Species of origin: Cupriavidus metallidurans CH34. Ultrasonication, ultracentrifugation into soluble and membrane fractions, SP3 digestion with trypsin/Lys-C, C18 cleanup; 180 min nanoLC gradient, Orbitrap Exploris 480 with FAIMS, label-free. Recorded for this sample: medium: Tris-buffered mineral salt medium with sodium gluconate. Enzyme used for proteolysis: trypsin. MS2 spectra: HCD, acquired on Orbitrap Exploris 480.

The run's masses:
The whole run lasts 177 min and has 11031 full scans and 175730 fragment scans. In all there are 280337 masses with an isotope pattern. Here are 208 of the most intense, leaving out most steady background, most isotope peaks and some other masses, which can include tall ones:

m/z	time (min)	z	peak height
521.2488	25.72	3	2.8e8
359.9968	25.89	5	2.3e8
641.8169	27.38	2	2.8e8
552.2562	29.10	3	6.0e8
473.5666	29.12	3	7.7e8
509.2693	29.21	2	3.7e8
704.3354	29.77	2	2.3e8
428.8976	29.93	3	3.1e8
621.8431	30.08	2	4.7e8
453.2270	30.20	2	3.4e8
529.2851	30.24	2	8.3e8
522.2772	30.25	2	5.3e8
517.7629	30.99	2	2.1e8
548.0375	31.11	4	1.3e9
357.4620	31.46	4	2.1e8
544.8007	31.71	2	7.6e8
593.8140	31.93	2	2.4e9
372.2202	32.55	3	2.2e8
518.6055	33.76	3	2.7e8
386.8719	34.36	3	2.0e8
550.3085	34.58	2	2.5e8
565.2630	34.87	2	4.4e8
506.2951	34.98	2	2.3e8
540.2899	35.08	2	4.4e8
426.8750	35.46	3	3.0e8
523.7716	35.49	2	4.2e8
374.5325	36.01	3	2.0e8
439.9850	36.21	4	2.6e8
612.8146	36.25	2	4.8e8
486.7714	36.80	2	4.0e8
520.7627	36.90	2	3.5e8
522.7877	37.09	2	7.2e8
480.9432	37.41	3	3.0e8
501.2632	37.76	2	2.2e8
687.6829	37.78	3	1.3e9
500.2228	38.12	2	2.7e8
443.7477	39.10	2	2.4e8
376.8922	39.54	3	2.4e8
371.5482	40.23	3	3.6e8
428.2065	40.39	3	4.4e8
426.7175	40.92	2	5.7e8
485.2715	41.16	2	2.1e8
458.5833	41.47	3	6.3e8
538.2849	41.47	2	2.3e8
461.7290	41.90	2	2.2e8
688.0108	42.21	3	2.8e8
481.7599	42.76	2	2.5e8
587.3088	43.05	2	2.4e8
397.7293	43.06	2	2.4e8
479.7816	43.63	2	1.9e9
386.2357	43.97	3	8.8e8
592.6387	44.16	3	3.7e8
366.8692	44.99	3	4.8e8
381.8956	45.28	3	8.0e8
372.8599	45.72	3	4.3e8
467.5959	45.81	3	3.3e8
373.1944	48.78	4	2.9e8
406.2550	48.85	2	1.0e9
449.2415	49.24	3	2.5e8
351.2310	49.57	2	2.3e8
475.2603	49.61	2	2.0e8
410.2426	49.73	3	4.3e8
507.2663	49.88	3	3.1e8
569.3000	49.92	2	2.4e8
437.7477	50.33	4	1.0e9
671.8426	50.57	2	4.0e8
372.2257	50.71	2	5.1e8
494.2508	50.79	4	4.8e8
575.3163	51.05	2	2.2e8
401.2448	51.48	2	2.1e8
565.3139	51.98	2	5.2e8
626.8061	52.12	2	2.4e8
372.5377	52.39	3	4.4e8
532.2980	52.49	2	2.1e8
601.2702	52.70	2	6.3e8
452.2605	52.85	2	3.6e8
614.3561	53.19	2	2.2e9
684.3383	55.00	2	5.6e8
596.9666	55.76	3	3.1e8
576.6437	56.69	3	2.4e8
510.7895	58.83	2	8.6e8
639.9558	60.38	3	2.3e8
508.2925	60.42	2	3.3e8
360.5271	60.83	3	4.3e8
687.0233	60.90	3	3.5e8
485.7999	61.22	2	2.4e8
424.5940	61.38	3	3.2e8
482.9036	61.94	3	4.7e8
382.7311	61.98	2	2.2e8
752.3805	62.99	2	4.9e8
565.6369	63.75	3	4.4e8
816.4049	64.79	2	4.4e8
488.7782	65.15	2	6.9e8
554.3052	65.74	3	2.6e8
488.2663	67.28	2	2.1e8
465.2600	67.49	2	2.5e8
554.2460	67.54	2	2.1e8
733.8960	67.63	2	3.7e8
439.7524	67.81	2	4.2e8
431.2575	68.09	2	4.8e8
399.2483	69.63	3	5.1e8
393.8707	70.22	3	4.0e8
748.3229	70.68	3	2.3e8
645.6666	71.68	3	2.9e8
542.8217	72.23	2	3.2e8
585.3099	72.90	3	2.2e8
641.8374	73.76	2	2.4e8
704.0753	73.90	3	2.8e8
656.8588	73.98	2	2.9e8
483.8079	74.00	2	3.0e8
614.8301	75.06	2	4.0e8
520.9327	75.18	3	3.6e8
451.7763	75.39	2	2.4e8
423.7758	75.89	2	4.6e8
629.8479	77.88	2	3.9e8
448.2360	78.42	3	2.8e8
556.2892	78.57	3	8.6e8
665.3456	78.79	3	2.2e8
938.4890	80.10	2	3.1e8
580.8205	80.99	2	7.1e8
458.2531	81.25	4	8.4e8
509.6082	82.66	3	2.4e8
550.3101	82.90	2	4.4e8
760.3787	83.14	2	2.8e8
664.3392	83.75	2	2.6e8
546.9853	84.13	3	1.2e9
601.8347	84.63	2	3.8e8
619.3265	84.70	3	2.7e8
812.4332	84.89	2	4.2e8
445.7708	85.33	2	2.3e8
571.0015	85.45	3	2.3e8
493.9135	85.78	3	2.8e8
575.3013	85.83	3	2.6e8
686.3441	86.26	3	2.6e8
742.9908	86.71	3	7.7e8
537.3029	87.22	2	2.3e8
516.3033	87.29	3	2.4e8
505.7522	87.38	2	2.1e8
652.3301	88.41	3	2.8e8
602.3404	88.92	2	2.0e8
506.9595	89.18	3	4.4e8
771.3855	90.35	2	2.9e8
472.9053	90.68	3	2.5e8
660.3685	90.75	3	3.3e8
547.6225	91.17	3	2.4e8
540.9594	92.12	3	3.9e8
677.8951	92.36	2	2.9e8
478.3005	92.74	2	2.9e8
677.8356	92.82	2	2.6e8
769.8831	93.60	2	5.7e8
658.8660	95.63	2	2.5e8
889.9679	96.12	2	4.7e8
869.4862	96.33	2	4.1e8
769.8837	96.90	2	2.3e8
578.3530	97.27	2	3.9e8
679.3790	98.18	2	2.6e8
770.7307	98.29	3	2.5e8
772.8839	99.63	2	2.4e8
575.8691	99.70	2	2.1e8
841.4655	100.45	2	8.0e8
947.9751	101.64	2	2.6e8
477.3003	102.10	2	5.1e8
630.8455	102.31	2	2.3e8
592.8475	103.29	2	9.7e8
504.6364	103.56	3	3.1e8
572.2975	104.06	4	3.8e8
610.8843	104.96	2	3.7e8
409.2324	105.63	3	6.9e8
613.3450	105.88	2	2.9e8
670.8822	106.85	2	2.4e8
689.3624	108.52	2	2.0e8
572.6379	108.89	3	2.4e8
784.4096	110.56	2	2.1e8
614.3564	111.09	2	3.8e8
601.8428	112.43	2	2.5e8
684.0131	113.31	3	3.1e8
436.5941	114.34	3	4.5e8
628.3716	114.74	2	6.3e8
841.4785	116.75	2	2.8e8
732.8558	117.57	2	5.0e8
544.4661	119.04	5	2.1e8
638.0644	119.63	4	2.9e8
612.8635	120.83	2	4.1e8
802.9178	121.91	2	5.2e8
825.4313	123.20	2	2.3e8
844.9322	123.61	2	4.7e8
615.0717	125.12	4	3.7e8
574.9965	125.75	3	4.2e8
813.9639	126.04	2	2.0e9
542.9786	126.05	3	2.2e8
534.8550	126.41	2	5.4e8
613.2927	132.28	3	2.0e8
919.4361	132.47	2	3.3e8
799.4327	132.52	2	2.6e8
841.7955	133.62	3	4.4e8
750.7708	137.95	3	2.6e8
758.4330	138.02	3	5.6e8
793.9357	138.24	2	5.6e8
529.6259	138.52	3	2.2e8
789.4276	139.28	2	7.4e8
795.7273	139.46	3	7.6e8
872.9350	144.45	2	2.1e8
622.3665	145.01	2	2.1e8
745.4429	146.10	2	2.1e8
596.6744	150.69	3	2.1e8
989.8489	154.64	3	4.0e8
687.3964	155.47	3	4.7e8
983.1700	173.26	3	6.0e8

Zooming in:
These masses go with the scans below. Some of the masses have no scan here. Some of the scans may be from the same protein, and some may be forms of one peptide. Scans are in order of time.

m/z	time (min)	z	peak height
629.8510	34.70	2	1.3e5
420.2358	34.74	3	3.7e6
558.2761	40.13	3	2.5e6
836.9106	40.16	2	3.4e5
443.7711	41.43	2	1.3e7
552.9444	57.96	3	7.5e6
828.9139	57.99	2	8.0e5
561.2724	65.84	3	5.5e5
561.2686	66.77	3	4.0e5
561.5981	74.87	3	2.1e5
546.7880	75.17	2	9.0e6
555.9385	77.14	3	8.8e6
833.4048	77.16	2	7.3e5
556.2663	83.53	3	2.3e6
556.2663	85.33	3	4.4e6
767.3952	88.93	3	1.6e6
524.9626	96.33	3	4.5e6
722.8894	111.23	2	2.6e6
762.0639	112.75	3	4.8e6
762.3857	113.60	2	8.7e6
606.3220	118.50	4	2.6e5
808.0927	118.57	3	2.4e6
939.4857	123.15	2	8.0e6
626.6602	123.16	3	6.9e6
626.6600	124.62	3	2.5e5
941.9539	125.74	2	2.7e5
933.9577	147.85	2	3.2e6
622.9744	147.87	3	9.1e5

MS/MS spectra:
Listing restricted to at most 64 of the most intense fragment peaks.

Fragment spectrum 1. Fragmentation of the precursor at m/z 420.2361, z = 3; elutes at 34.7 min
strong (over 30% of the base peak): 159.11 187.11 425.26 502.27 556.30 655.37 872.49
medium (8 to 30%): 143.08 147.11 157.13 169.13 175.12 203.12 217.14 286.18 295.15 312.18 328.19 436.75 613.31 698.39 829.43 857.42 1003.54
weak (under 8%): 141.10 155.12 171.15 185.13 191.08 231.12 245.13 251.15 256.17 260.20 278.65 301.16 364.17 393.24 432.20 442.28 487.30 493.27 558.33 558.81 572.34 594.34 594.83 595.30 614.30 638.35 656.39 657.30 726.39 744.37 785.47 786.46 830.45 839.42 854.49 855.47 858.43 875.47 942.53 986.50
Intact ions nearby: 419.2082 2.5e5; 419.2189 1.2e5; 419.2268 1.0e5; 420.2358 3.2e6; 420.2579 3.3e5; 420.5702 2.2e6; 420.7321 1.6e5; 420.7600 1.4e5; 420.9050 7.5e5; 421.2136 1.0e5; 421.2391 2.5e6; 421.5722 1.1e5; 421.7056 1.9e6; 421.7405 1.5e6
Ions assigned:
143.08  b2
147.11  y1
256.17  b3
260.20  y2
301.16  int(SGR)
393.24  y7++
432.20  int(MSGR)
436.75  y8++
493.27  y9-H2O++
502.27  y9++
558.81  y10++
572.34  y5
594.34  y11++
785.47  y7
854.49  y8-H2O
855.47  y8-NH3
872.49  y8
986.50  y9-NH3
1003.54  y9
Best match: AALMSGRPQSLK
Certainty: 0.99
From: Soluble lytic murein transglycosylase (Rmet_0176, Q1LS14)

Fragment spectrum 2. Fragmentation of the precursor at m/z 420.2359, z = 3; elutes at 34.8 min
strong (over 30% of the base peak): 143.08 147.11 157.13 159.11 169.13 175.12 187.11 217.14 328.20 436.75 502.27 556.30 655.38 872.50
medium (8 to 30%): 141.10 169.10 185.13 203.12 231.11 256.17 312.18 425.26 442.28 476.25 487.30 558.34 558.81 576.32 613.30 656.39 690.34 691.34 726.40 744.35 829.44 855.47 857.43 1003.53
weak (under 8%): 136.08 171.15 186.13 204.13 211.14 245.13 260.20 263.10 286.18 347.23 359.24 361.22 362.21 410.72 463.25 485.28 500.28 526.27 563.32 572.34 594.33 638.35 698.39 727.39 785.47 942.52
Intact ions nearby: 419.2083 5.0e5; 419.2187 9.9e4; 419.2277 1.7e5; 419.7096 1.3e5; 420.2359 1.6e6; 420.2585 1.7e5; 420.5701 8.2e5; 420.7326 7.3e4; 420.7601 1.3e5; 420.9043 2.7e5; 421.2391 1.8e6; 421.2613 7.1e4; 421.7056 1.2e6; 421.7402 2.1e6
The same precursor as scan 1 and at about the same time. Recurring here: scan 1's y5, y7, y8, y8++, y9, y9++, y10++ and y11++.
Ions assigned:
143.08  b2
147.11  y1
256.17  b3
260.20  y2
347.23  y3
436.75  y8++
502.27  y9++
558.81  y10++
572.34  y5
594.33  y11++
785.47  y7
855.47  y8-NH3
872.50  y8
1003.53  y9
Best match: AALMSGRPQSLK
Certainty: 0.99
From: Soluble lytic murein transglycosylase (Rmet_0176, Q1LS14)

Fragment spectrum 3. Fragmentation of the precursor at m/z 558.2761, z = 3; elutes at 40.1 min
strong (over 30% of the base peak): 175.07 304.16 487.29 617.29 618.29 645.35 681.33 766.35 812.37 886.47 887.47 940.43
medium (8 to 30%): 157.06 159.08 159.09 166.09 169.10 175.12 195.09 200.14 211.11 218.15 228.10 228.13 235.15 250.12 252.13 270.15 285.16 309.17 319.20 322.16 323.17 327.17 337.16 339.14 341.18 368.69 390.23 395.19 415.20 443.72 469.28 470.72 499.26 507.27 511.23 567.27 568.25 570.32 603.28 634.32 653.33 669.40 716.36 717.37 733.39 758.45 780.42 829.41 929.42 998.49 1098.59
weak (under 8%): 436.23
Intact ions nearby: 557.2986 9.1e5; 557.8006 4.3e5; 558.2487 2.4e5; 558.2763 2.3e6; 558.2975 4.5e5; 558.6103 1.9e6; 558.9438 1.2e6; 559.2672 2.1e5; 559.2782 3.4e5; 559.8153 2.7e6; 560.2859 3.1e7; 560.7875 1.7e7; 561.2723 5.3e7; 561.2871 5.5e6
Ions assigned:
157.06  b2-H2O
175.07  b2
200.14  y2-H2O
218.15  y2
228.10  b3-H2O
235.15  y5-H2O++
252.13  int(PAT-H2O)
270.15  int(PAT)
319.20  y3
337.16  int(AGAH)
341.18  int(PATA)
390.23  y4
415.20  int(VM[+15.9949]PA)
469.28  y5-H2O
470.72  b10++
487.29  y5
511.23  b6
568.25  b7
570.32  y6-CH4SO
634.32  y6
653.33  a8
681.33  b8
716.36  y7-NH3
733.39  y7
812.37  b9
940.43  b10
1098.59  y11-CH4SO
Best match: SSAGAHGLMQVM[+15.9949]PATAK
Certainty: 0.99
From: Soluble lytic murein transglycosylase (Rmet_0176, Q1LS14)

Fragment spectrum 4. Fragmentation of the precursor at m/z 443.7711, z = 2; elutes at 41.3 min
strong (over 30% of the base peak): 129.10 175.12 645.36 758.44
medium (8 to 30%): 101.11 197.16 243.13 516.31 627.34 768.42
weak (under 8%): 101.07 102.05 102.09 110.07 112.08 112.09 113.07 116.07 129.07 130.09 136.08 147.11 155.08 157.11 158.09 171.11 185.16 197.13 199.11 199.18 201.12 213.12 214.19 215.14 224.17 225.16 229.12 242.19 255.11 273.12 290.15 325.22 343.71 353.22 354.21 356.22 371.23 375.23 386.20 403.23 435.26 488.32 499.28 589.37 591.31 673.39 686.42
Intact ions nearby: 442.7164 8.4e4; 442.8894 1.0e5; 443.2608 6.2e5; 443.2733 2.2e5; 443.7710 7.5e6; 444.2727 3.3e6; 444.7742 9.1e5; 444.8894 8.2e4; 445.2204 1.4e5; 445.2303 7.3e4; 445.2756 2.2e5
Ions assigned:
101.11  a1
102.05  imm. E
112.09  imm. R-NH3
157.11  y1-H2O
158.09  y1-NH3
175.12  y1
201.12  int(LD-CO)
214.19  a2
215.14  int(IE-CO)
224.17  b2-H2O
225.16  b2-NH3
229.12  int(LD)
242.19  b2
243.13  int(IE)
273.12  y2-NH3
290.15  y2
353.22  b3-H2O
354.21  b3-NH3
356.22  int(IEL)
371.23  b3
386.20  y3-NH3
403.23  y3
435.26  parent-NH3++
499.28  y4-NH3
516.31  y4
627.34  y5-H2O
645.36  y5
758.44  y6
Best match: KIELLDR
Certainty: 0.98
From: Soluble lytic murein transglycosylase (Rmet_0176, Q1LS14)
Probably co-isolated: AGAPTLISR [z=2] - b2 129.07, y3 375.23, y4 488.32, y5 589.37, y6 686.42

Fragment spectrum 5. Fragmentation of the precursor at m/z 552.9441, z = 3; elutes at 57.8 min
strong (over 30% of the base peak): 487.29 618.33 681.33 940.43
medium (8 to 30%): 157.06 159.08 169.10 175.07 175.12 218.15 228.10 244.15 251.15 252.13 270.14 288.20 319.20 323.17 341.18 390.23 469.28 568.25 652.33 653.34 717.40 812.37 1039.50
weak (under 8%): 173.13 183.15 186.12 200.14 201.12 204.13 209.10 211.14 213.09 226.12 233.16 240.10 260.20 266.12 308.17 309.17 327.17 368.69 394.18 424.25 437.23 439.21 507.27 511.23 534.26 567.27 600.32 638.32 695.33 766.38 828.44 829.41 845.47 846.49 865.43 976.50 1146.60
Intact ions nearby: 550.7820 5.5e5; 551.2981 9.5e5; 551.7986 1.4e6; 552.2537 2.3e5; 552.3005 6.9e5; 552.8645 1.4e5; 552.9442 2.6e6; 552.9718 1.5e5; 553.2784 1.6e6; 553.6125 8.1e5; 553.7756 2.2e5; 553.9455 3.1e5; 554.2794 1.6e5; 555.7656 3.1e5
Against scan 3, the neutral mass is about 16.00 Da lighter. Shared peaks include scan 3's b7, b8, b9, b10, y2, y3, y4 and y5. Moved by the same mass: that scan's y6 to 618.33, y7 to 717.40.
Ions assigned:
157.06  b2-H2O
159.08  int(SA)
169.10  int(PA)
175.07  b2
200.14  y2-H2O
201.12  y2-NH3
209.10  int(AH)
218.15  y2
228.10  b3-H2O
244.15  y5++
266.12  int(GAH)
270.14  int(PAT)
308.17  int(HGL)
319.20  y3
341.18  int(PATA)
390.23  y4
439.21  int(HGLM)
469.28  y5-H2O
487.29  y5
511.23  b6
568.25  b7
600.32  y6-H2O
618.33  y6
653.34  a8
681.33  b8
717.40  y7
812.37  b9
828.44  y8-NH3
940.43  b10
976.50  y9
1039.50  b11
1146.60  y11
Best match: SSAGAHGLMQVMPATAK
Certainty: 0.99
From: Soluble lytic murein transglycosylase (Rmet_0176, Q1LS14)

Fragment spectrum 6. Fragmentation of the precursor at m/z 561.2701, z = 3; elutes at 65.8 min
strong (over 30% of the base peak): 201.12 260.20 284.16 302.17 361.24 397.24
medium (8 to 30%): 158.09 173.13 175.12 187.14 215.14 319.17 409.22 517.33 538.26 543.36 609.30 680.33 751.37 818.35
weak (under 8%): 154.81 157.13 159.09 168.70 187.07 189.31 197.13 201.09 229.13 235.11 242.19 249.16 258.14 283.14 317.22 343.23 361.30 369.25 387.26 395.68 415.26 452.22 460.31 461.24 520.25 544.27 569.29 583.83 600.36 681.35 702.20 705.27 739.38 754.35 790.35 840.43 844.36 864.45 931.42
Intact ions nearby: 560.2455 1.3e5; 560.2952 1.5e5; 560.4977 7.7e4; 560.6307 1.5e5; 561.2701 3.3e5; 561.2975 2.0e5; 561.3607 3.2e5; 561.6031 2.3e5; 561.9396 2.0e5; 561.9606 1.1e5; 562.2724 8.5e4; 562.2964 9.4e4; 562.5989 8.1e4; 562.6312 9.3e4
Ions assigned:
158.09  y1-NH3
175.12  y1
229.13  y2-NH3
369.25  int(LLAA)
409.22  y3
520.25  y4-H2O
538.26  y4
609.30  y5
680.33  y6
705.27  b6
739.38  y13++
751.37  y7
754.35  b14++
790.35  a7
818.35  b7
864.45  y8
931.42  b8
Best match: GM[+15.9949]NDRDLLAAAEYAR
Certainty: 0.99
From: Soluble lytic murein transglycosylase (Rmet_0176, Q1LS14)

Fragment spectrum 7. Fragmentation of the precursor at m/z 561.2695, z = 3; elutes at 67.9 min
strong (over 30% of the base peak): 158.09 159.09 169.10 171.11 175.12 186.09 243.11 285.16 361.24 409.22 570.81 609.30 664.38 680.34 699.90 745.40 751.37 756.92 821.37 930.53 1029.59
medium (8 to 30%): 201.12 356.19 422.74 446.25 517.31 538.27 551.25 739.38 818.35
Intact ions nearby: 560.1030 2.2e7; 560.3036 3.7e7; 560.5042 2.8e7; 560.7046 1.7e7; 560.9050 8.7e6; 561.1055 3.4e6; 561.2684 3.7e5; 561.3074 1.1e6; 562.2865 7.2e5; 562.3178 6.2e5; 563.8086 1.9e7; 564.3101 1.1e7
Same precursor as scan 6, but 2 min later. Shared peaks include that scan's b7, y1, y3, y4, y5, y6, y7 and y13++.
Ions assigned:
158.09  y1-NH3
175.12  y1
409.22  y3
538.27  y4
609.30  y5
680.34  y6
739.38  y13++
751.37  y7
818.35  b7
Best match: GM[+15.9949]NDRDLLAAAEYAR
Certainty: 0.99
From: Soluble lytic murein transglycosylase (Rmet_0176, Q1LS14)

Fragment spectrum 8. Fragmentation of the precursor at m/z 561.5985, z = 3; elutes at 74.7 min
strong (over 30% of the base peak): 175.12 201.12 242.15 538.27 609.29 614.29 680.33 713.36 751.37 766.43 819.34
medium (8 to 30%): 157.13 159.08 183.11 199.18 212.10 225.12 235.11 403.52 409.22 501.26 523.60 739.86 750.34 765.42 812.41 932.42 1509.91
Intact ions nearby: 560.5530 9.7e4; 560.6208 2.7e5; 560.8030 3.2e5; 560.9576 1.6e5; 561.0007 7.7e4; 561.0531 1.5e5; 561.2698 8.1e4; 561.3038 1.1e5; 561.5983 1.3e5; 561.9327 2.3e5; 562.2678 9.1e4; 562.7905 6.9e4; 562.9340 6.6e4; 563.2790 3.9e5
Against scan 6, the neutral mass is about 0.99 Da heavier. Recurring here: scan 6's y1, y3, y4, y5, y6 and y7. Shifted by that mass, divided by the ion's charge: scan 6's b7 to 819.34, b8 to 932.42, y13++ to 739.86.
Ions assigned:
175.12  y1
235.11  int(YA)
409.22  y3
538.27  y4
609.29  y5
680.33  y6
739.86  y13++
751.37  y7
819.34  b7
932.42  b8
Best match: GM[+15.9949]N[+0.9840]DRDLLAAAEYAR
Certainty: 0.90
From: Soluble lytic murein transglycosylase (Rmet_0176, Q1LS14)

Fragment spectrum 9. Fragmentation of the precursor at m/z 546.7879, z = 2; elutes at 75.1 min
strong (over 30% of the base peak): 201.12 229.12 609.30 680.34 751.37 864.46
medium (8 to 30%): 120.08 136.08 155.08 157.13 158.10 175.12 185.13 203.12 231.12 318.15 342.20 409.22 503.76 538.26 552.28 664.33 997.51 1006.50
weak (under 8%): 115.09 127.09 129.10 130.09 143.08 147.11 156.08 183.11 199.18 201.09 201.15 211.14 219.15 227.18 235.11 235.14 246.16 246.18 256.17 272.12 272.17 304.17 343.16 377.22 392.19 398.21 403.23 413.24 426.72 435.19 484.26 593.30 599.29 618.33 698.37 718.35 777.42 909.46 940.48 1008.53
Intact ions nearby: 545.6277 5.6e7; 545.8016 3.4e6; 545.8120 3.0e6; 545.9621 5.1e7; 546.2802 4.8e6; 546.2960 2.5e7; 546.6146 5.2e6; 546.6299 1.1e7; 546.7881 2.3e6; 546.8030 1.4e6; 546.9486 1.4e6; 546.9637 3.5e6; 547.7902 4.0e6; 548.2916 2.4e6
Relative to scan 7, this peptide measures about 589.23 Da lighter. Shared peaks include that scan's y1, y3, y4, y5, y6 and y7. Shifted by that mass: scan 7's b7 to 229.12 (b2 here).
Ions assigned:
115.09  int(AA-CO)
136.08  imm. Y
143.08  int(AA)
157.13  int(LA-CO)
175.12  y1
185.13  int(LA)
199.18  int(LL-CO)
201.09  int(AE)
201.12  a2
227.18  int(LL)
229.12  b2
235.11  int(YA)
246.16  y2
256.17  int(LAA)
272.12  int(AAE)
342.20  b3
343.16  int(AAAE)
392.19  y3-NH3
409.22  y3
413.24  b4
538.26  y4
609.30  y5
680.34  y6
751.37  y7
864.46  y8
Best match: DLLAAAEYAR
Certainty: 0.99
From: Soluble lytic murein transglycosylase (Rmet_0176, Q1LS14)
Probably co-isolated: MVVGFPPGGPVDTHAR [z=3] - b2 231.12, y4 484.26, y5 599.29, y9 909.46, y10 1006.50

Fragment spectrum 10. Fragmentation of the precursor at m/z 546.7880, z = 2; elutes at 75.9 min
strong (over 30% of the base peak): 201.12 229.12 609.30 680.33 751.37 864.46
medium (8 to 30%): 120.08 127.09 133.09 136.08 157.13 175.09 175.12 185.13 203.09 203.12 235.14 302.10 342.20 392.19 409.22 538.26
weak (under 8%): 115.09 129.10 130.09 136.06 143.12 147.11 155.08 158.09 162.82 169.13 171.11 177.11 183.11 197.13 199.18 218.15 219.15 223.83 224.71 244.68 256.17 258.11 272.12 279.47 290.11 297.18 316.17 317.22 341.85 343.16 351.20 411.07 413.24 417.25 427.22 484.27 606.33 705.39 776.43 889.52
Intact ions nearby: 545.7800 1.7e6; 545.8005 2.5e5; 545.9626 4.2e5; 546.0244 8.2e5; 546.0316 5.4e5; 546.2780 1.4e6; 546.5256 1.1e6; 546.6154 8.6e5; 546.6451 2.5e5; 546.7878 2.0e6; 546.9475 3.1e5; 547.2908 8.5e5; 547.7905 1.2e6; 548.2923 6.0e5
The same precursor as scan 9. Shared peaks include scan 9's b4, y1, y3, y4, y5, y6, y7 and y8.
Ions assigned:
136.08  imm. Y
157.13  int(LA-CO)
158.09  y1-NH3
175.12  y1
185.13  int(LA)
201.12  a2
229.12  b2
256.17  int(LAA)
272.12  int(AAE)
342.20  b3
343.16  int(AAAE)
392.19  y3-NH3
409.22  y3
413.24  b4
538.26  y4
609.30  y5
680.33  y6
751.37  y7
864.46  y8
Best match: DLLAAAEYAR
Certainty: 0.99
From: Soluble lytic murein transglycosylase (Rmet_0176, Q1LS14)

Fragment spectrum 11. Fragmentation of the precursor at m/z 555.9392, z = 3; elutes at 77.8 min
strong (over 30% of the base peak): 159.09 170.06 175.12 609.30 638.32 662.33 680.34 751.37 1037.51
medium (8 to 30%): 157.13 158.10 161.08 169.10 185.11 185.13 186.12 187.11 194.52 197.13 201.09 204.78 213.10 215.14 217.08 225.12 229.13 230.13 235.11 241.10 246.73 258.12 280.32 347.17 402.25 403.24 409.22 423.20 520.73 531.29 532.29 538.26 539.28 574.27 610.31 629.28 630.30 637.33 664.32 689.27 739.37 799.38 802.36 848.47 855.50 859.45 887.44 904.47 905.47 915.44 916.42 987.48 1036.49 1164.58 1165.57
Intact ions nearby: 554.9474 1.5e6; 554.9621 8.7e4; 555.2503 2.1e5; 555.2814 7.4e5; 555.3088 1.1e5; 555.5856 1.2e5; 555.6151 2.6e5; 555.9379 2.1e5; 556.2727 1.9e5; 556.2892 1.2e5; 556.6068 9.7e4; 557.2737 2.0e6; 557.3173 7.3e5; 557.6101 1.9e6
Relative to scan 7, this peptide measures about 15.99 Da lighter. The peaks in common include scan 7's y1, y3, y4, y5, y6, y7 and y13++. Moved by the same mass: scan 7's b7 to 802.36.
Ions assigned:
161.08  a2
175.12  y1
229.13  y2-NH3
409.22  y3
538.26  y4
609.30  y5
662.33  y6-H2O
680.34  y6
689.27  b6
739.37  y13++
751.37  y7
802.36  b7
887.44  a8
915.44  b8
Best match: GMNDRDLLAAAEYAR
Certainty: 0.99
From: Soluble lytic murein transglycosylase (Rmet_0176, Q1LS14)

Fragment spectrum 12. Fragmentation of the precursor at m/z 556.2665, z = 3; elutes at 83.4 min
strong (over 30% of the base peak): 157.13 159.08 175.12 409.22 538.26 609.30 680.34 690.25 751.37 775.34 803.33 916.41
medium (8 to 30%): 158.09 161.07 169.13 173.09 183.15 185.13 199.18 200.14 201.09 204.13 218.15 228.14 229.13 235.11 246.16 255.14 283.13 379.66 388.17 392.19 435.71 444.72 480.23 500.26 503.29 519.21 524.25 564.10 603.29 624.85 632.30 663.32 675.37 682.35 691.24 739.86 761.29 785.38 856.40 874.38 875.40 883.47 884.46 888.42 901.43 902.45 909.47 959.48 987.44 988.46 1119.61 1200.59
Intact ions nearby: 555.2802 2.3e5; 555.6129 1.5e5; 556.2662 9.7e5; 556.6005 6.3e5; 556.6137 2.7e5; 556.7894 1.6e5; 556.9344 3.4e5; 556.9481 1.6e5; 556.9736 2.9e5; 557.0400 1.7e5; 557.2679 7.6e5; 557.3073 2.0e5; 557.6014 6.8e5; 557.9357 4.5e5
Compared with scan 11, the neutral mass is about 0.98 Da heavier. Recurring here: scan 11's y1, y3, y4, y5, y6 and y7. Shifted by that mass, divided by the ion's charge: scan 11's b6 to 690.25, b7 to 803.33, b8 to 916.41, y13++ to 739.86.
Ions assigned:
157.13  int(LA-CO)
158.09  y1-NH3
161.07  a2
173.09  int(AE-CO)
175.12  y1
185.13  int(LA)
201.09  int(AE)
229.13  y2-NH3
235.11  int(YA)
246.16  y2
392.19  y3-NH3
409.22  y3
538.26  y4
609.30  y5
663.32  y6-NH3
680.34  y6
682.35  y12++
690.25  b6
739.86  y13++
751.37  y7
775.34  a7
803.33  b7
888.42  a8
916.41  b8
987.44  b9
Best match: GMN[+0.9840]DRDLLAAAEYAR
Certainty: 0.99
From: Soluble lytic murein transglycosylase (Rmet_0176, Q1LS14)

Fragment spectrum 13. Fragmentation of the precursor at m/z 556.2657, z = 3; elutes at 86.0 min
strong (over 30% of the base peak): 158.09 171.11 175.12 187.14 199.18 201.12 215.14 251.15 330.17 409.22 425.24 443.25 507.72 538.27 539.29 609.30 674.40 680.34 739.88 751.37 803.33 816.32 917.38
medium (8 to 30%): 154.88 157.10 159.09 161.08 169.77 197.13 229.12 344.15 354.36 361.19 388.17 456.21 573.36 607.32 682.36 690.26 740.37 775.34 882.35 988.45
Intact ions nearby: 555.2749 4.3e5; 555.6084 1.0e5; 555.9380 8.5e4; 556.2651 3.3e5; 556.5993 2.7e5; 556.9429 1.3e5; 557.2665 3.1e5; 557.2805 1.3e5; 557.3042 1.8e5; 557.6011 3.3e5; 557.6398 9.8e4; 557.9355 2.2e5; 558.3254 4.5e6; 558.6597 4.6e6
The same precursor as scan 12, but 3 min later. Shared peaks include that scan's y1, y3, y4, y5, y6, y7, y12++ and y13++.
Ions assigned:
158.09  y1-NH3
161.08  a2
175.12  y1
409.22  y3
538.27  y4
609.30  y5
680.34  y6
682.36  y12++
690.26  b6
739.88  y13++
751.37  y7
775.34  a7
803.33  b7
Best match: GMN[+0.9840]DRDLLAAAEYAR
Certainty: 0.98
From: Soluble lytic murein transglycosylase (Rmet_0176, Q1LS14)

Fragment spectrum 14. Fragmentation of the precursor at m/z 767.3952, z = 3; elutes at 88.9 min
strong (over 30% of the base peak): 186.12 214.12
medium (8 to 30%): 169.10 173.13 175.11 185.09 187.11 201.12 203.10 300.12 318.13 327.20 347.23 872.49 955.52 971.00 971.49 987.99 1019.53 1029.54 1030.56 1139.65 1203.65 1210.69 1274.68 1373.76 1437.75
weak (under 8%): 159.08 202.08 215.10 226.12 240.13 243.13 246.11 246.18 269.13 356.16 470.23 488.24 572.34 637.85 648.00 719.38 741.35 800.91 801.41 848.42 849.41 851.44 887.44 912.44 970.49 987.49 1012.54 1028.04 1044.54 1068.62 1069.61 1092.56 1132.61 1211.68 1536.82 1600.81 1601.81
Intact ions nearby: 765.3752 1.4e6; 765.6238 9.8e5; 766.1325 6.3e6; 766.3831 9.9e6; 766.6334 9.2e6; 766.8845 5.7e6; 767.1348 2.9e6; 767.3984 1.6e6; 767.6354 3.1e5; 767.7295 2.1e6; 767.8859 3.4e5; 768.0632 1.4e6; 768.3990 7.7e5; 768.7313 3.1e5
Against scan 2, this peptide measures about 1041.48 Da heavier. The peaks in common include that scan's y3, y5 and y8.
Ions assigned:
186.12  a2
214.12  b2
327.20  b3
347.23  y3
572.34  y5
637.85  y12++
719.38  y13++
800.91  y14++
801.41  y14++ isotope
851.44  y15++
872.49  y8
987.49  y18++
987.99  y18++ isotope
1019.53  y9
1132.61  y10
1139.65  y11-CH4SO
1203.65  y11
1210.69  y12-CH4SO
1274.68  y12
1373.76  y13-CH4SO
1437.75  y13
1536.82  y14-CH4SO
1600.81  y14
1601.81  y14 isotope
Best match: NVLSNATYYAALM[+15.9949]SGRPQSLK
Certainty: 0.99
From: Soluble lytic murein transglycosylase (Rmet_0176, Q1LS14)

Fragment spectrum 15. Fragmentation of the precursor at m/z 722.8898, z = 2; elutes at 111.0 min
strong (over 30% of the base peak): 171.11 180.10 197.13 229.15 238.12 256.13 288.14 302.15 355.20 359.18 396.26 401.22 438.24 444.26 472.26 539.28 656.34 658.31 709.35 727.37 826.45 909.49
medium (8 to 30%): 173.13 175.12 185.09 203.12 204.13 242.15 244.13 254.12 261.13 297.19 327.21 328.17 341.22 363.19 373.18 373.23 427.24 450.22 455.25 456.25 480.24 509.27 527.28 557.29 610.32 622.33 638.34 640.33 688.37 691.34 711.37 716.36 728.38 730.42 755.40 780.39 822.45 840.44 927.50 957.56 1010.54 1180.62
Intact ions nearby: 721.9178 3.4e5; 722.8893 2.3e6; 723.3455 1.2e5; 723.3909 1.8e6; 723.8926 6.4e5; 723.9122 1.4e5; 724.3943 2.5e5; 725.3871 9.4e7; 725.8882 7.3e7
Ions assigned:
171.11  b2
229.15  y2
238.12  int(APS-H2O)
256.13  int(APS)
288.14  int(GMV)
302.15  b3
355.20  int(VAPS)
359.18  int(GMVA)
401.22  b4
444.26  a5
456.25  int(PSAVT)
472.26  b5
557.29  int(PSAVTT)
638.34  b7-H2O
656.34  b7
727.37  b8
826.45  b9
909.49  b10-H2O
927.50  b10
1010.54  b11-H2O
Best match: LGMVAPSAVTTTSLP
Certainty: 0.99
From: Soluble lytic murein transglycosylase (Rmet_0176, Q1LS14)

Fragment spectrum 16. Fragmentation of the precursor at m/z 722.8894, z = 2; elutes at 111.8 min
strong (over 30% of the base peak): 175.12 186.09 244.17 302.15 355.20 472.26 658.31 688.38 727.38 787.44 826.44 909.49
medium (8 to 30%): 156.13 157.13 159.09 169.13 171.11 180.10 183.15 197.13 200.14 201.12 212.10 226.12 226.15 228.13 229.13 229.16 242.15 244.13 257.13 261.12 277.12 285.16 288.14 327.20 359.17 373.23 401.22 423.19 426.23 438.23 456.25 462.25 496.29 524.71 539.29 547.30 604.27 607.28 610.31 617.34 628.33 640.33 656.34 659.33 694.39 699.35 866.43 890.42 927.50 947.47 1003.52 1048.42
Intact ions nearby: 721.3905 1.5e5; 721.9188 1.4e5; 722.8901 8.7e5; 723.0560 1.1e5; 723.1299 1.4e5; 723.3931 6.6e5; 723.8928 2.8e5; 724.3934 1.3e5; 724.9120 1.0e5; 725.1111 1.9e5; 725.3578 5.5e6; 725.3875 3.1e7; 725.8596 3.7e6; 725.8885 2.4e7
Same precursor as scan 15. The peaks in common include that scan's b3, b4, b5, b7, b8, b9, b10 and y2.
Ions assigned:
171.11  b2
229.16  y2
302.15  b3
401.22  b4
472.26  b5
656.34  b7
727.38  b8
826.44  b9
909.49  b10-H2O
927.50  b10
Best match: LGMVAPSAVTTTSLP
Certainty: 0.99
From: Soluble lytic murein transglycosylase (Rmet_0176, Q1LS14)

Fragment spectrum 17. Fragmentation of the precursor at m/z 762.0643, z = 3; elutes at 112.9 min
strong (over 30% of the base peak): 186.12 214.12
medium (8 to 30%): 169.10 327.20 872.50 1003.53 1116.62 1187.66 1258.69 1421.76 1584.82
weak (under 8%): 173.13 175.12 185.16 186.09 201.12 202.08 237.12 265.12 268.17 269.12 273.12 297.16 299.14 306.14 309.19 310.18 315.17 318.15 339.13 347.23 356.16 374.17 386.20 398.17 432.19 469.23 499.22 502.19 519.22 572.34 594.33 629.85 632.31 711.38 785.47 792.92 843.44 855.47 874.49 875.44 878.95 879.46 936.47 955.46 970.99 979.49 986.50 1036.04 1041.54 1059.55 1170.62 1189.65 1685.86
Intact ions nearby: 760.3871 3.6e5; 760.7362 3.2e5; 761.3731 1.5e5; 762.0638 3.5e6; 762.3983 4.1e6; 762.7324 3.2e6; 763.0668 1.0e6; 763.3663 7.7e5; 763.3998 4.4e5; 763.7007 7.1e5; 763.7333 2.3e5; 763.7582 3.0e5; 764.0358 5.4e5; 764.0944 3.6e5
Compared with scan 14, the neutral mass is about 15.99 Da lighter. Recurring here: that scan's b2, b3, y3, y5 and y8. Shifted by that mass, divided by the ion's charge: scan 14's y9 to 1003.53, y10 to 1116.62, y11 to 1187.66, y12 to 1258.69, y12++ to 629.85.
Ions assigned:
173.13  int(LS-CO)
186.09  int(NA)
186.12  a2
201.12  int(LS)
202.08  int(SN)
214.12  b2
237.12  int(TY-CO)
265.12  int(TY)
273.12  int(SNA)
297.16  int(LSN-H2O)
306.14  int(YAA)
309.19  b3-H2O
310.18  b3-NH3
315.17  int(LSN)
327.20  b3
347.23  y3
374.17  int(SNAT)
386.20  int(LSNA)
398.17  int(YYA)
499.22  int(ATYY)
572.34  y5
594.33  y11++
629.85  y12++
711.38  y13++
785.47  y7
792.92  y14++
843.44  y15++
855.47  y8-NH3
872.50  y8
878.95  y16++
879.46  y16++ isotope
979.49  y18++
986.50  y9-NH3
1003.53  y9
1036.04  y19++
1116.62  y10
1170.62  y11-NH3
1187.66  y11
1258.69  y12
1421.76  y13
1584.82  y14
1685.86  y15
Best match: NVLSNATYYAALMSGRPQSLK
Certainty: 0.99
From: Soluble lytic murein transglycosylase (Rmet_0176, Q1LS14)

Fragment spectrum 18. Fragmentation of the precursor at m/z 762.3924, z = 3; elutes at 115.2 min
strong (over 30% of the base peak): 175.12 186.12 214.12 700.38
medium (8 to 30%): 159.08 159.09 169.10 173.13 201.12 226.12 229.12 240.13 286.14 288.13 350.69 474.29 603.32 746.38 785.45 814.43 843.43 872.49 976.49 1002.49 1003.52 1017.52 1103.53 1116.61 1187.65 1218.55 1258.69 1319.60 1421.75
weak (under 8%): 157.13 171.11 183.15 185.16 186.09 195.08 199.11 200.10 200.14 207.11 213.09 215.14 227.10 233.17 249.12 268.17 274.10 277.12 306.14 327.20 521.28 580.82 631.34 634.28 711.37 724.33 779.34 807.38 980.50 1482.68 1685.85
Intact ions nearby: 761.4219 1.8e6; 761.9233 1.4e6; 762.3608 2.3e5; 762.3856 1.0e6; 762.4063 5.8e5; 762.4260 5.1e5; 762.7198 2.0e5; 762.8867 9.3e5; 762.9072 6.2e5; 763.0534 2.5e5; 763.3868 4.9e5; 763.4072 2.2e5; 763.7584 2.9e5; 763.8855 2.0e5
Compared with scan 17, the neutral mass is about 0.98 Da heavier. The peaks in common include scan 17's y9, y10, y11, y12, y13, y13++, y15 and y15++.
Ions assigned:
186.12  a2
214.12  b2
274.10  int(SN[+0.9840]A)
306.14  int(YAA)
327.20  b3
711.37  y13++
785.45  y7
843.43  y15++
872.49  y8
1003.52  y9
1116.61  y10
1187.65  y11
1258.69  y12
1421.75  y13
1482.68  b14-H2O
1685.85  y15
Best match: NVLSN[+0.9840]ATYYAALMSGRPQSLK
Certainty: 0.85
Also possible: something unlisted (0.15)
From: Soluble lytic murein transglycosylase (Rmet_0176, Q1LS14)

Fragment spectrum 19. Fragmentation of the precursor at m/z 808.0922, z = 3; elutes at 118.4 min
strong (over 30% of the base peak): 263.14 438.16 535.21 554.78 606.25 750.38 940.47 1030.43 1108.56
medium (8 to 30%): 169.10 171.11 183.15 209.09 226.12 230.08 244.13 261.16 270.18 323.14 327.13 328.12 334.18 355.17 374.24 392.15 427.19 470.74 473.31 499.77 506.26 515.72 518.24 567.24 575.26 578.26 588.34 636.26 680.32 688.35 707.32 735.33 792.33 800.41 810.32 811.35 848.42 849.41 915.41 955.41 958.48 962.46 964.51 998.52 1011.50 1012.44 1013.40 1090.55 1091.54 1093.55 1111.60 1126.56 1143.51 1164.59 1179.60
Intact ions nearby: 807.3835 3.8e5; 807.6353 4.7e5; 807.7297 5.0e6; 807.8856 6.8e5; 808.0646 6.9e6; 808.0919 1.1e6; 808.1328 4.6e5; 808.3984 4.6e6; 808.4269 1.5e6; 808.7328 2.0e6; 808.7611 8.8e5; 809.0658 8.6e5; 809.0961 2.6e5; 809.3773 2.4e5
Ions assigned:
499.77  b10++
506.26  y4
750.38  y6
964.51  y8
998.52  b10
1093.55  y9
1111.60  b11
1164.59  y10
Best match: TSLSRPVEGAIFAETIPFTETR
Certainty: 0.90
From: Soluble lytic murein transglycosylase (Rmet_0176, Q1LS14)

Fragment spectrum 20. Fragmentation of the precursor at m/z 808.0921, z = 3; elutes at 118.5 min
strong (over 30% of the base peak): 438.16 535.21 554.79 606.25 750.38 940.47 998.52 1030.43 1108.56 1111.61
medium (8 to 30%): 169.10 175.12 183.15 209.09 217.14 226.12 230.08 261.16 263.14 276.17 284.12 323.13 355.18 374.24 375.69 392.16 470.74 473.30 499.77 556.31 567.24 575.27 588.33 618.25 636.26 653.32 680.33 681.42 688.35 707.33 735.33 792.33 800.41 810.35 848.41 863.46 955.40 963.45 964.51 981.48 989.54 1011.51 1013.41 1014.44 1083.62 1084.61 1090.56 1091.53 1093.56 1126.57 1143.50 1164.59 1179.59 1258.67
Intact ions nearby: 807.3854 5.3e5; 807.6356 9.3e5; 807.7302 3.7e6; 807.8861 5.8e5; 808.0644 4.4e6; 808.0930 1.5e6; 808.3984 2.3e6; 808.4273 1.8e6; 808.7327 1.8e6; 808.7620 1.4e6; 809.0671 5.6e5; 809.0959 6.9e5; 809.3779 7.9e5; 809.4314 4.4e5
Same precursor as scan 19 and at about the same time. Recurring here: that scan's b10, b10++, b11, y6, y8, y9 and y10.
Ions assigned:
175.12  y1
276.17  y2
375.69  y6++
499.77  b10++
556.31  b11++
653.32  y5
750.38  y6
863.46  y7
964.51  y8
998.52  b10
1093.56  y9
1111.61  b11
1164.59  y10
1258.67  b12
Best match: TSLSRPVEGAIFAETIPFTETR
Certainty: 0.90
From: Soluble lytic murein transglycosylase (Rmet_0176, Q1LS14)

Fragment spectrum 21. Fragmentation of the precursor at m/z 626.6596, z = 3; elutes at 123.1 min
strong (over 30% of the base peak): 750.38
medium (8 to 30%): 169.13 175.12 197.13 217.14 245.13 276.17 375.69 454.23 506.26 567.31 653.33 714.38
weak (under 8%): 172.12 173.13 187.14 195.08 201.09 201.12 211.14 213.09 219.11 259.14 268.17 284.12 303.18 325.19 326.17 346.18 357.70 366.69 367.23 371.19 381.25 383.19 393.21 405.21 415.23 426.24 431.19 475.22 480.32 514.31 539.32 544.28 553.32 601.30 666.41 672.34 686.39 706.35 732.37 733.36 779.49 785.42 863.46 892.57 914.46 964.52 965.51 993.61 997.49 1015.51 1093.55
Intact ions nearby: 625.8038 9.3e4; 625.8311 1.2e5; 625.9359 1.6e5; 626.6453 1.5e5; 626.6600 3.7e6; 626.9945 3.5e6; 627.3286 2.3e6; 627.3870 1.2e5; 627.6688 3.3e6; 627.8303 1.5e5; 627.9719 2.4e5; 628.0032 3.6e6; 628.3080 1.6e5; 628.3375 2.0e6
Against scan 20, the neutral mass is about 544.30 Da lighter. Shared peaks include scan 20's y1, y2, y5, y6, y6++, y7, y8 and y9. Moved by the same mass: that scan's b10 to 454.23 (b5 here), b11 to 567.31 (b6 here), b12 to 714.38 (b7 here).
Ions assigned:
169.13  a2
175.12  y1
197.13  b2
201.09  int(AE)
211.14  int(IP)
217.14  int(PF-CO)
219.11  int(FA)
245.13  int(PF)
259.14  y2-NH3
276.17  y2
326.17  b3
346.18  int(PFT)
366.69  y6-H2O++
371.19  int(EGAI)
375.69  y6++
383.19  b4
405.21  y3
426.24  a5
454.23  b5
475.22  int(PFTE)
506.26  y4
539.32  a6
567.31  b6
653.33  y5
686.39  a7
714.38  b7
732.37  y6-H2O
733.36  y6-NH3
750.38  y6
785.42  b8
863.46  y7
914.46  b9
964.52  y8
997.49  b10-H2O
1015.51  b10
1093.55  y9
Best match: PVEGAIFAETIPFTETR
Certainty: 0.99
From: Soluble lytic murein transglycosylase (Rmet_0176, Q1LS14)

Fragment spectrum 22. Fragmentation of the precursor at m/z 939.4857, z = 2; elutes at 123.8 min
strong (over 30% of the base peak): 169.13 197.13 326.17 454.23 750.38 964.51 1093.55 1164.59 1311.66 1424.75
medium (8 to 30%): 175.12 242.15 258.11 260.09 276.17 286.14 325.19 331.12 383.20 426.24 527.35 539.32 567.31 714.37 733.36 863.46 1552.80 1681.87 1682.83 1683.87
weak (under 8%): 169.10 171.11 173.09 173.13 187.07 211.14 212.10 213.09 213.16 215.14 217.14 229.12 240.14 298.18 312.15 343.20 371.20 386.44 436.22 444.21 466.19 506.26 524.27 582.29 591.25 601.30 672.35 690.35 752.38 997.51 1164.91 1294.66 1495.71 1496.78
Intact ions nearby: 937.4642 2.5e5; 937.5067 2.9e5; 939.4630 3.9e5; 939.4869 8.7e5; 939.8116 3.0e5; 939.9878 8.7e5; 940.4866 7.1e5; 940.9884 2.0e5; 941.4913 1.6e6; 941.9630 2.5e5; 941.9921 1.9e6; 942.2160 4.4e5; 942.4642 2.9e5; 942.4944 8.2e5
Same neutral mass as scan 21, at another charge. Shared peaks include scan 21's b6, y1, y2, y4, y6, y7, y8 and y9.
Ions assigned:
169.13  a2
175.12  y1
187.07  int(EG)
197.13  b2
211.14  int(IP)
215.14  int(TI)
229.12  int(VE)
242.15  int(GAI)
258.11  int(EGA)
276.17  y2
286.14  int(VEG)
298.18  a3
326.17  b3
383.20  b4
426.24  a5
436.22  b5-H2O
454.23  b5
506.26  y4
539.32  a6
567.31  b6
733.36  y6-NH3
750.38  y6
863.46  y7
964.51  y8
1093.55  y9
1164.59  y10
1311.66  y11
1424.75  y12
1552.80  y14
Best match: PVEGAIFAETIPFTETR
Certainty: 0.99
From: Soluble lytic murein transglycosylase (Rmet_0176, Q1LS14)

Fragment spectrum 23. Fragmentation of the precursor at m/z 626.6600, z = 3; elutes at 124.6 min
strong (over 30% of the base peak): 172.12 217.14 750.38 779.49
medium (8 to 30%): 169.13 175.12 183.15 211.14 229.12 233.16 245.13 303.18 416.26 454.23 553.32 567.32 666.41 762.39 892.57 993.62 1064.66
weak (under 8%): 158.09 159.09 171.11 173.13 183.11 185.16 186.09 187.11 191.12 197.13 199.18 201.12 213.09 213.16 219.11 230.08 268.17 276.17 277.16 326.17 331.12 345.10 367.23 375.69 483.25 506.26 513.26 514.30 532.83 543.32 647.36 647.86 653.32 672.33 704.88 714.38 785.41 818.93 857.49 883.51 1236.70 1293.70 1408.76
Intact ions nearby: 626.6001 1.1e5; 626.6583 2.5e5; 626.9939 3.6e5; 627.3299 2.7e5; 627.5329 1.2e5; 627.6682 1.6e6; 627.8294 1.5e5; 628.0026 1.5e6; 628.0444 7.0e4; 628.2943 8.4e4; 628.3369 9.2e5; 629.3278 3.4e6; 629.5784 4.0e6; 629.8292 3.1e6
The same precursor as scan 21, but 2 min later. Shared peaks include that scan's b7, b8, y1, y2, y4, y5, y6 and y6++.
Ions assigned:
158.09  y1-NH3
169.13  a2
175.12  y1
197.13  b2
276.17  y2
326.17  b3
375.69  y6++
454.23  b5
506.26  y4
567.32  b6
653.32  y5
714.38  b7
750.38  y6
785.41  b8
Best match: PVEGAIFAETIPFTETR
Certainty: 0.99
From: Soluble lytic murein transglycosylase (Rmet_0176, Q1LS14)

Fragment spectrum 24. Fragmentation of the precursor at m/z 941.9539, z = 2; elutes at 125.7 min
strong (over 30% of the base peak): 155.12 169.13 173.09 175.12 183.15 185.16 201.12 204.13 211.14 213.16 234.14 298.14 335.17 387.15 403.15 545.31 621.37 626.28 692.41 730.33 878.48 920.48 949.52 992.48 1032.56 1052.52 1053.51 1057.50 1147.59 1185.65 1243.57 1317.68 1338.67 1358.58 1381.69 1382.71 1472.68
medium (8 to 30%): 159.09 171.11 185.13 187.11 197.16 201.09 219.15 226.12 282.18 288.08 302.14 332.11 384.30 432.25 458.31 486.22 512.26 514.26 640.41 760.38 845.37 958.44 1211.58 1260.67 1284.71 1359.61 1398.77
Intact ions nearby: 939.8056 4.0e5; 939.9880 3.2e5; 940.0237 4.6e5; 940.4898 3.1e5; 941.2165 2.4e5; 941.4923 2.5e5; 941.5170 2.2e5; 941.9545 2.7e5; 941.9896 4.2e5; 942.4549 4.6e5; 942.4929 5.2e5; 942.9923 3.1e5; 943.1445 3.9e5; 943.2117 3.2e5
Ions assigned:
159.09  imm. W
173.09  b2
175.12  y1
332.11  int(TDD)
387.15  int(DDVG)
403.15  b4
458.31  y4
621.37  y5
692.41  y6
878.48  y7
949.52  y8
1032.56  y9-CH4SO
1147.59  y10-CH4SO
1211.58  y10
1260.67  y11-CH4SO
1317.68  y12-CH4SO
1381.69  y12
Best match: ATDDVGLDM[+15.9949]AWAYGLIR
Certainty: 0.99
From: Soluble lytic murein transglycosylase (Rmet_0176, Q1LS14)

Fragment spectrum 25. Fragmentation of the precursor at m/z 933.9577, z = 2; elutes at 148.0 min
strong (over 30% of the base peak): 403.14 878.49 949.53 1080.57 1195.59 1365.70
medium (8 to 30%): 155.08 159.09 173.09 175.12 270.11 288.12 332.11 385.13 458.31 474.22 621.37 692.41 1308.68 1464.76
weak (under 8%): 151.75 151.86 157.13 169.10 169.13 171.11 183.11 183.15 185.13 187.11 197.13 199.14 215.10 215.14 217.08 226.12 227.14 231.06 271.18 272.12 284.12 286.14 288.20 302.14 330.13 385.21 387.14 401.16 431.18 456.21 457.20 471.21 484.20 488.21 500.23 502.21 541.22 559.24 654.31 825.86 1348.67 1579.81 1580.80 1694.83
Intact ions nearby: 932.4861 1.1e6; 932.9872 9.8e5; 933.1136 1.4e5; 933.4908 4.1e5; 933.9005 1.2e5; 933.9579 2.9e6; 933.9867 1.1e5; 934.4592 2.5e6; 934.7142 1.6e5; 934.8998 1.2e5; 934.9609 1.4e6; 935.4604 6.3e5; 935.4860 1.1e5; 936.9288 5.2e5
Compared with scan 24, this peptide measures about 15.99 Da lighter. Recurring here: that scan's b2, b4, y1, y4, y5, y6, y7 and y8. Shifted by that mass: scan 24's y10 to 1195.59, y12 to 1365.70.
Ions assigned:
155.08  b2-H2O
159.09  imm. W
171.11  int(GL)
173.09  b2
175.12  y1
187.11  int(DV-CO)
215.10  int(DV)
217.08  int(TD)
231.06  int(DD)
270.11  b3-H2O
271.18  y2-NH3
272.12  int(DVG)
286.14  int(GLD)
288.12  b3
288.20  y2
330.13  int(DDV)
332.11  int(TDD)
385.21  int(DVGL)
403.14  b4
431.18  int(TDDV)
458.31  y4
474.22  a5
484.20  b5-H2O
502.21  b5
541.22  b6-H2O
559.24  b6
621.37  y5
654.31  b7-H2O
692.41  y6
878.49  y7
949.53  y8
1080.57  y9
1195.59  y10
1308.68  y11
1348.67  y12-NH3
1365.70  y12
1464.76  y13
1579.81  y14
1580.80  y14 isotope
1694.83  y15
Best match: ATDDVGLDMAWAYGLIR
Certainty: 0.99
From: Soluble lytic murein transglycosylase (Rmet_0176, Q1LS14)

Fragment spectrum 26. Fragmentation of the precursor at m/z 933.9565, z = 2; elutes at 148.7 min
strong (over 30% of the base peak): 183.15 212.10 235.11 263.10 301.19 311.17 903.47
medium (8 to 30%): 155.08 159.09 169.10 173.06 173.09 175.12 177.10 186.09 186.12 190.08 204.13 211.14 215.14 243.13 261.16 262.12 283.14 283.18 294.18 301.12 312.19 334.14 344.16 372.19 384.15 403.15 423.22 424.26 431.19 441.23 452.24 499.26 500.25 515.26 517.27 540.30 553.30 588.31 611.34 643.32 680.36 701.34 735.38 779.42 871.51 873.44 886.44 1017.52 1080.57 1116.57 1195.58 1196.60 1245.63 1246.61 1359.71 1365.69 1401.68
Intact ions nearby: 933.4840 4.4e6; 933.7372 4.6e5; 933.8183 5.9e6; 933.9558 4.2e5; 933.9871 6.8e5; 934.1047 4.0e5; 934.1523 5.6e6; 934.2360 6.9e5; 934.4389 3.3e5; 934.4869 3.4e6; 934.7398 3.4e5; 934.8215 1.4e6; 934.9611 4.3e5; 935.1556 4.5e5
The same precursor as scan 25. Shared peaks include that scan's b2, b4, y1, y9, y10 and y12.
Ions assigned:
155.08  b2-H2O
159.09  imm. W
173.09  b2
175.12  y1
403.15  b4
1080.57  y9
1195.58  y10
1365.69  y12
Best match: ATDDVGLDMAWAYGLIR
Certainty: 0.90
From: Soluble lytic murein transglycosylase (Rmet_0176, Q1LS14)
Probably co-isolated: DFAPITEVASVPNVLEVNPAFAQQNK [z=3] - y2 261.16, b2 263.10, b3 334.14, b4 431.19, y4 517.27, y5 588.31, y6 735.38, b8 873.44, y8 903.47, y9 1017.52, y10 1116.57

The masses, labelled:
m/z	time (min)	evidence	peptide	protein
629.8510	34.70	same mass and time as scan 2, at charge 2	AALMSGRPQSLK	Soluble lytic murein transglycosylase (Q1LS14)
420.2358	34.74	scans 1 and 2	AALMSGRPQSLK	Soluble lytic murein transglycosylase (Q1LS14)
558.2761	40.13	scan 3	SSAGAHGLMQVM[+15.9949]PATAK	Soluble lytic murein transglycosylase (Q1LS14)
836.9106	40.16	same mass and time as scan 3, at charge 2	SSAGAHGLMQVM[+15.9949]PATAK	Soluble lytic murein transglycosylase (Q1LS14)
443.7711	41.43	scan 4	KIELLDR	Soluble lytic murein transglycosylase (Q1LS14)
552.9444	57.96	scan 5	SSAGAHGLMQVMPATAK	Soluble lytic murein transglycosylase (Q1LS14)
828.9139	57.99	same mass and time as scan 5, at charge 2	SSAGAHGLMQVMPATAK	Soluble lytic murein transglycosylase (Q1LS14)
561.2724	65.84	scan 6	GM[+15.9949]NDRDLLAAAEYAR	Soluble lytic murein transglycosylase (Q1LS14)
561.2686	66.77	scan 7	GM[+15.9949]NDRDLLAAAEYAR	Soluble lytic murein transglycosylase (Q1LS14)
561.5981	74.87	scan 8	GM[+15.9949]N[+0.9840]DRDLLAAAEYAR	Soluble lytic murein transglycosylase (Q1LS14)
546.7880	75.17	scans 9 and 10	DLLAAAEYAR	Soluble lytic murein transglycosylase (Q1LS14)
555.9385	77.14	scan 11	GMNDRDLLAAAEYAR	Soluble lytic murein transglycosylase (Q1LS14)
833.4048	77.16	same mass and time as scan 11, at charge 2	GMNDRDLLAAAEYAR	Soluble lytic murein transglycosylase (Q1LS14)
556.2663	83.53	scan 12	GMN[+0.9840]DRDLLAAAEYAR	Soluble lytic murein transglycosylase (Q1LS14)
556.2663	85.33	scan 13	GMN[+0.9840]DRDLLAAAEYAR	Soluble lytic murein transglycosylase (Q1LS14)
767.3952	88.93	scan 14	NVLSNATYYAALM[+15.9949]SGRPQSLK	Soluble lytic murein transglycosylase (Q1LS14)
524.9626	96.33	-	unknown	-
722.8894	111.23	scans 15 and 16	LGMVAPSAVTTTSLP	Soluble lytic murein transglycosylase (Q1LS14)
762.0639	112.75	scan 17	NVLSNATYYAALMSGRPQSLK	Soluble lytic murein transglycosylase (Q1LS14)
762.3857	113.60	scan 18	NVLSN[+0.9840]ATYYAALMSGRPQSLK	Soluble lytic murein transglycosylase (Q1LS14)
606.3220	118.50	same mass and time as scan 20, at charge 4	TSLSRPVEGAIFAETIPFTETR	Soluble lytic murein transglycosylase (Q1LS14)
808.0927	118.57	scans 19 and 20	TSLSRPVEGAIFAETIPFTETR	Soluble lytic murein transglycosylase (Q1LS14)
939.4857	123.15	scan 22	PVEGAIFAETIPFTETR	Soluble lytic murein transglycosylase (Q1LS14)
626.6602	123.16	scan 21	PVEGAIFAETIPFTETR	Soluble lytic murein transglycosylase (Q1LS14)
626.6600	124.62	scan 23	PVEGAIFAETIPFTETR	Soluble lytic murein transglycosylase (Q1LS14)
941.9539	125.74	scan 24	ATDDVGLDM[+15.9949]AWAYGLIR	Soluble lytic murein transglycosylase (Q1LS14)
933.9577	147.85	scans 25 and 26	ATDDVGLDMAWAYGLIR	Soluble lytic murein transglycosylase (Q1LS14)
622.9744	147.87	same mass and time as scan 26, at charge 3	ATDDVGLDMAWAYGLIR	Soluble lytic murein transglycosylase (Q1LS14)

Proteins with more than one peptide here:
- Scans 1, 2, 3, 4, 5, 6, 7, 8, 9, 10, 11, 12, 13, 14, 15, 16, 17, 18, 19, 20, 21, 22, 23, 24, 25 and 26: 10 peptides of Soluble lytic murein transglycosylase (Rmet_0176, Q1LS14). These scans cover residues 439-460, 489-505, 516-532, 592-613, 618-638 and 641-655 of its 655 residues.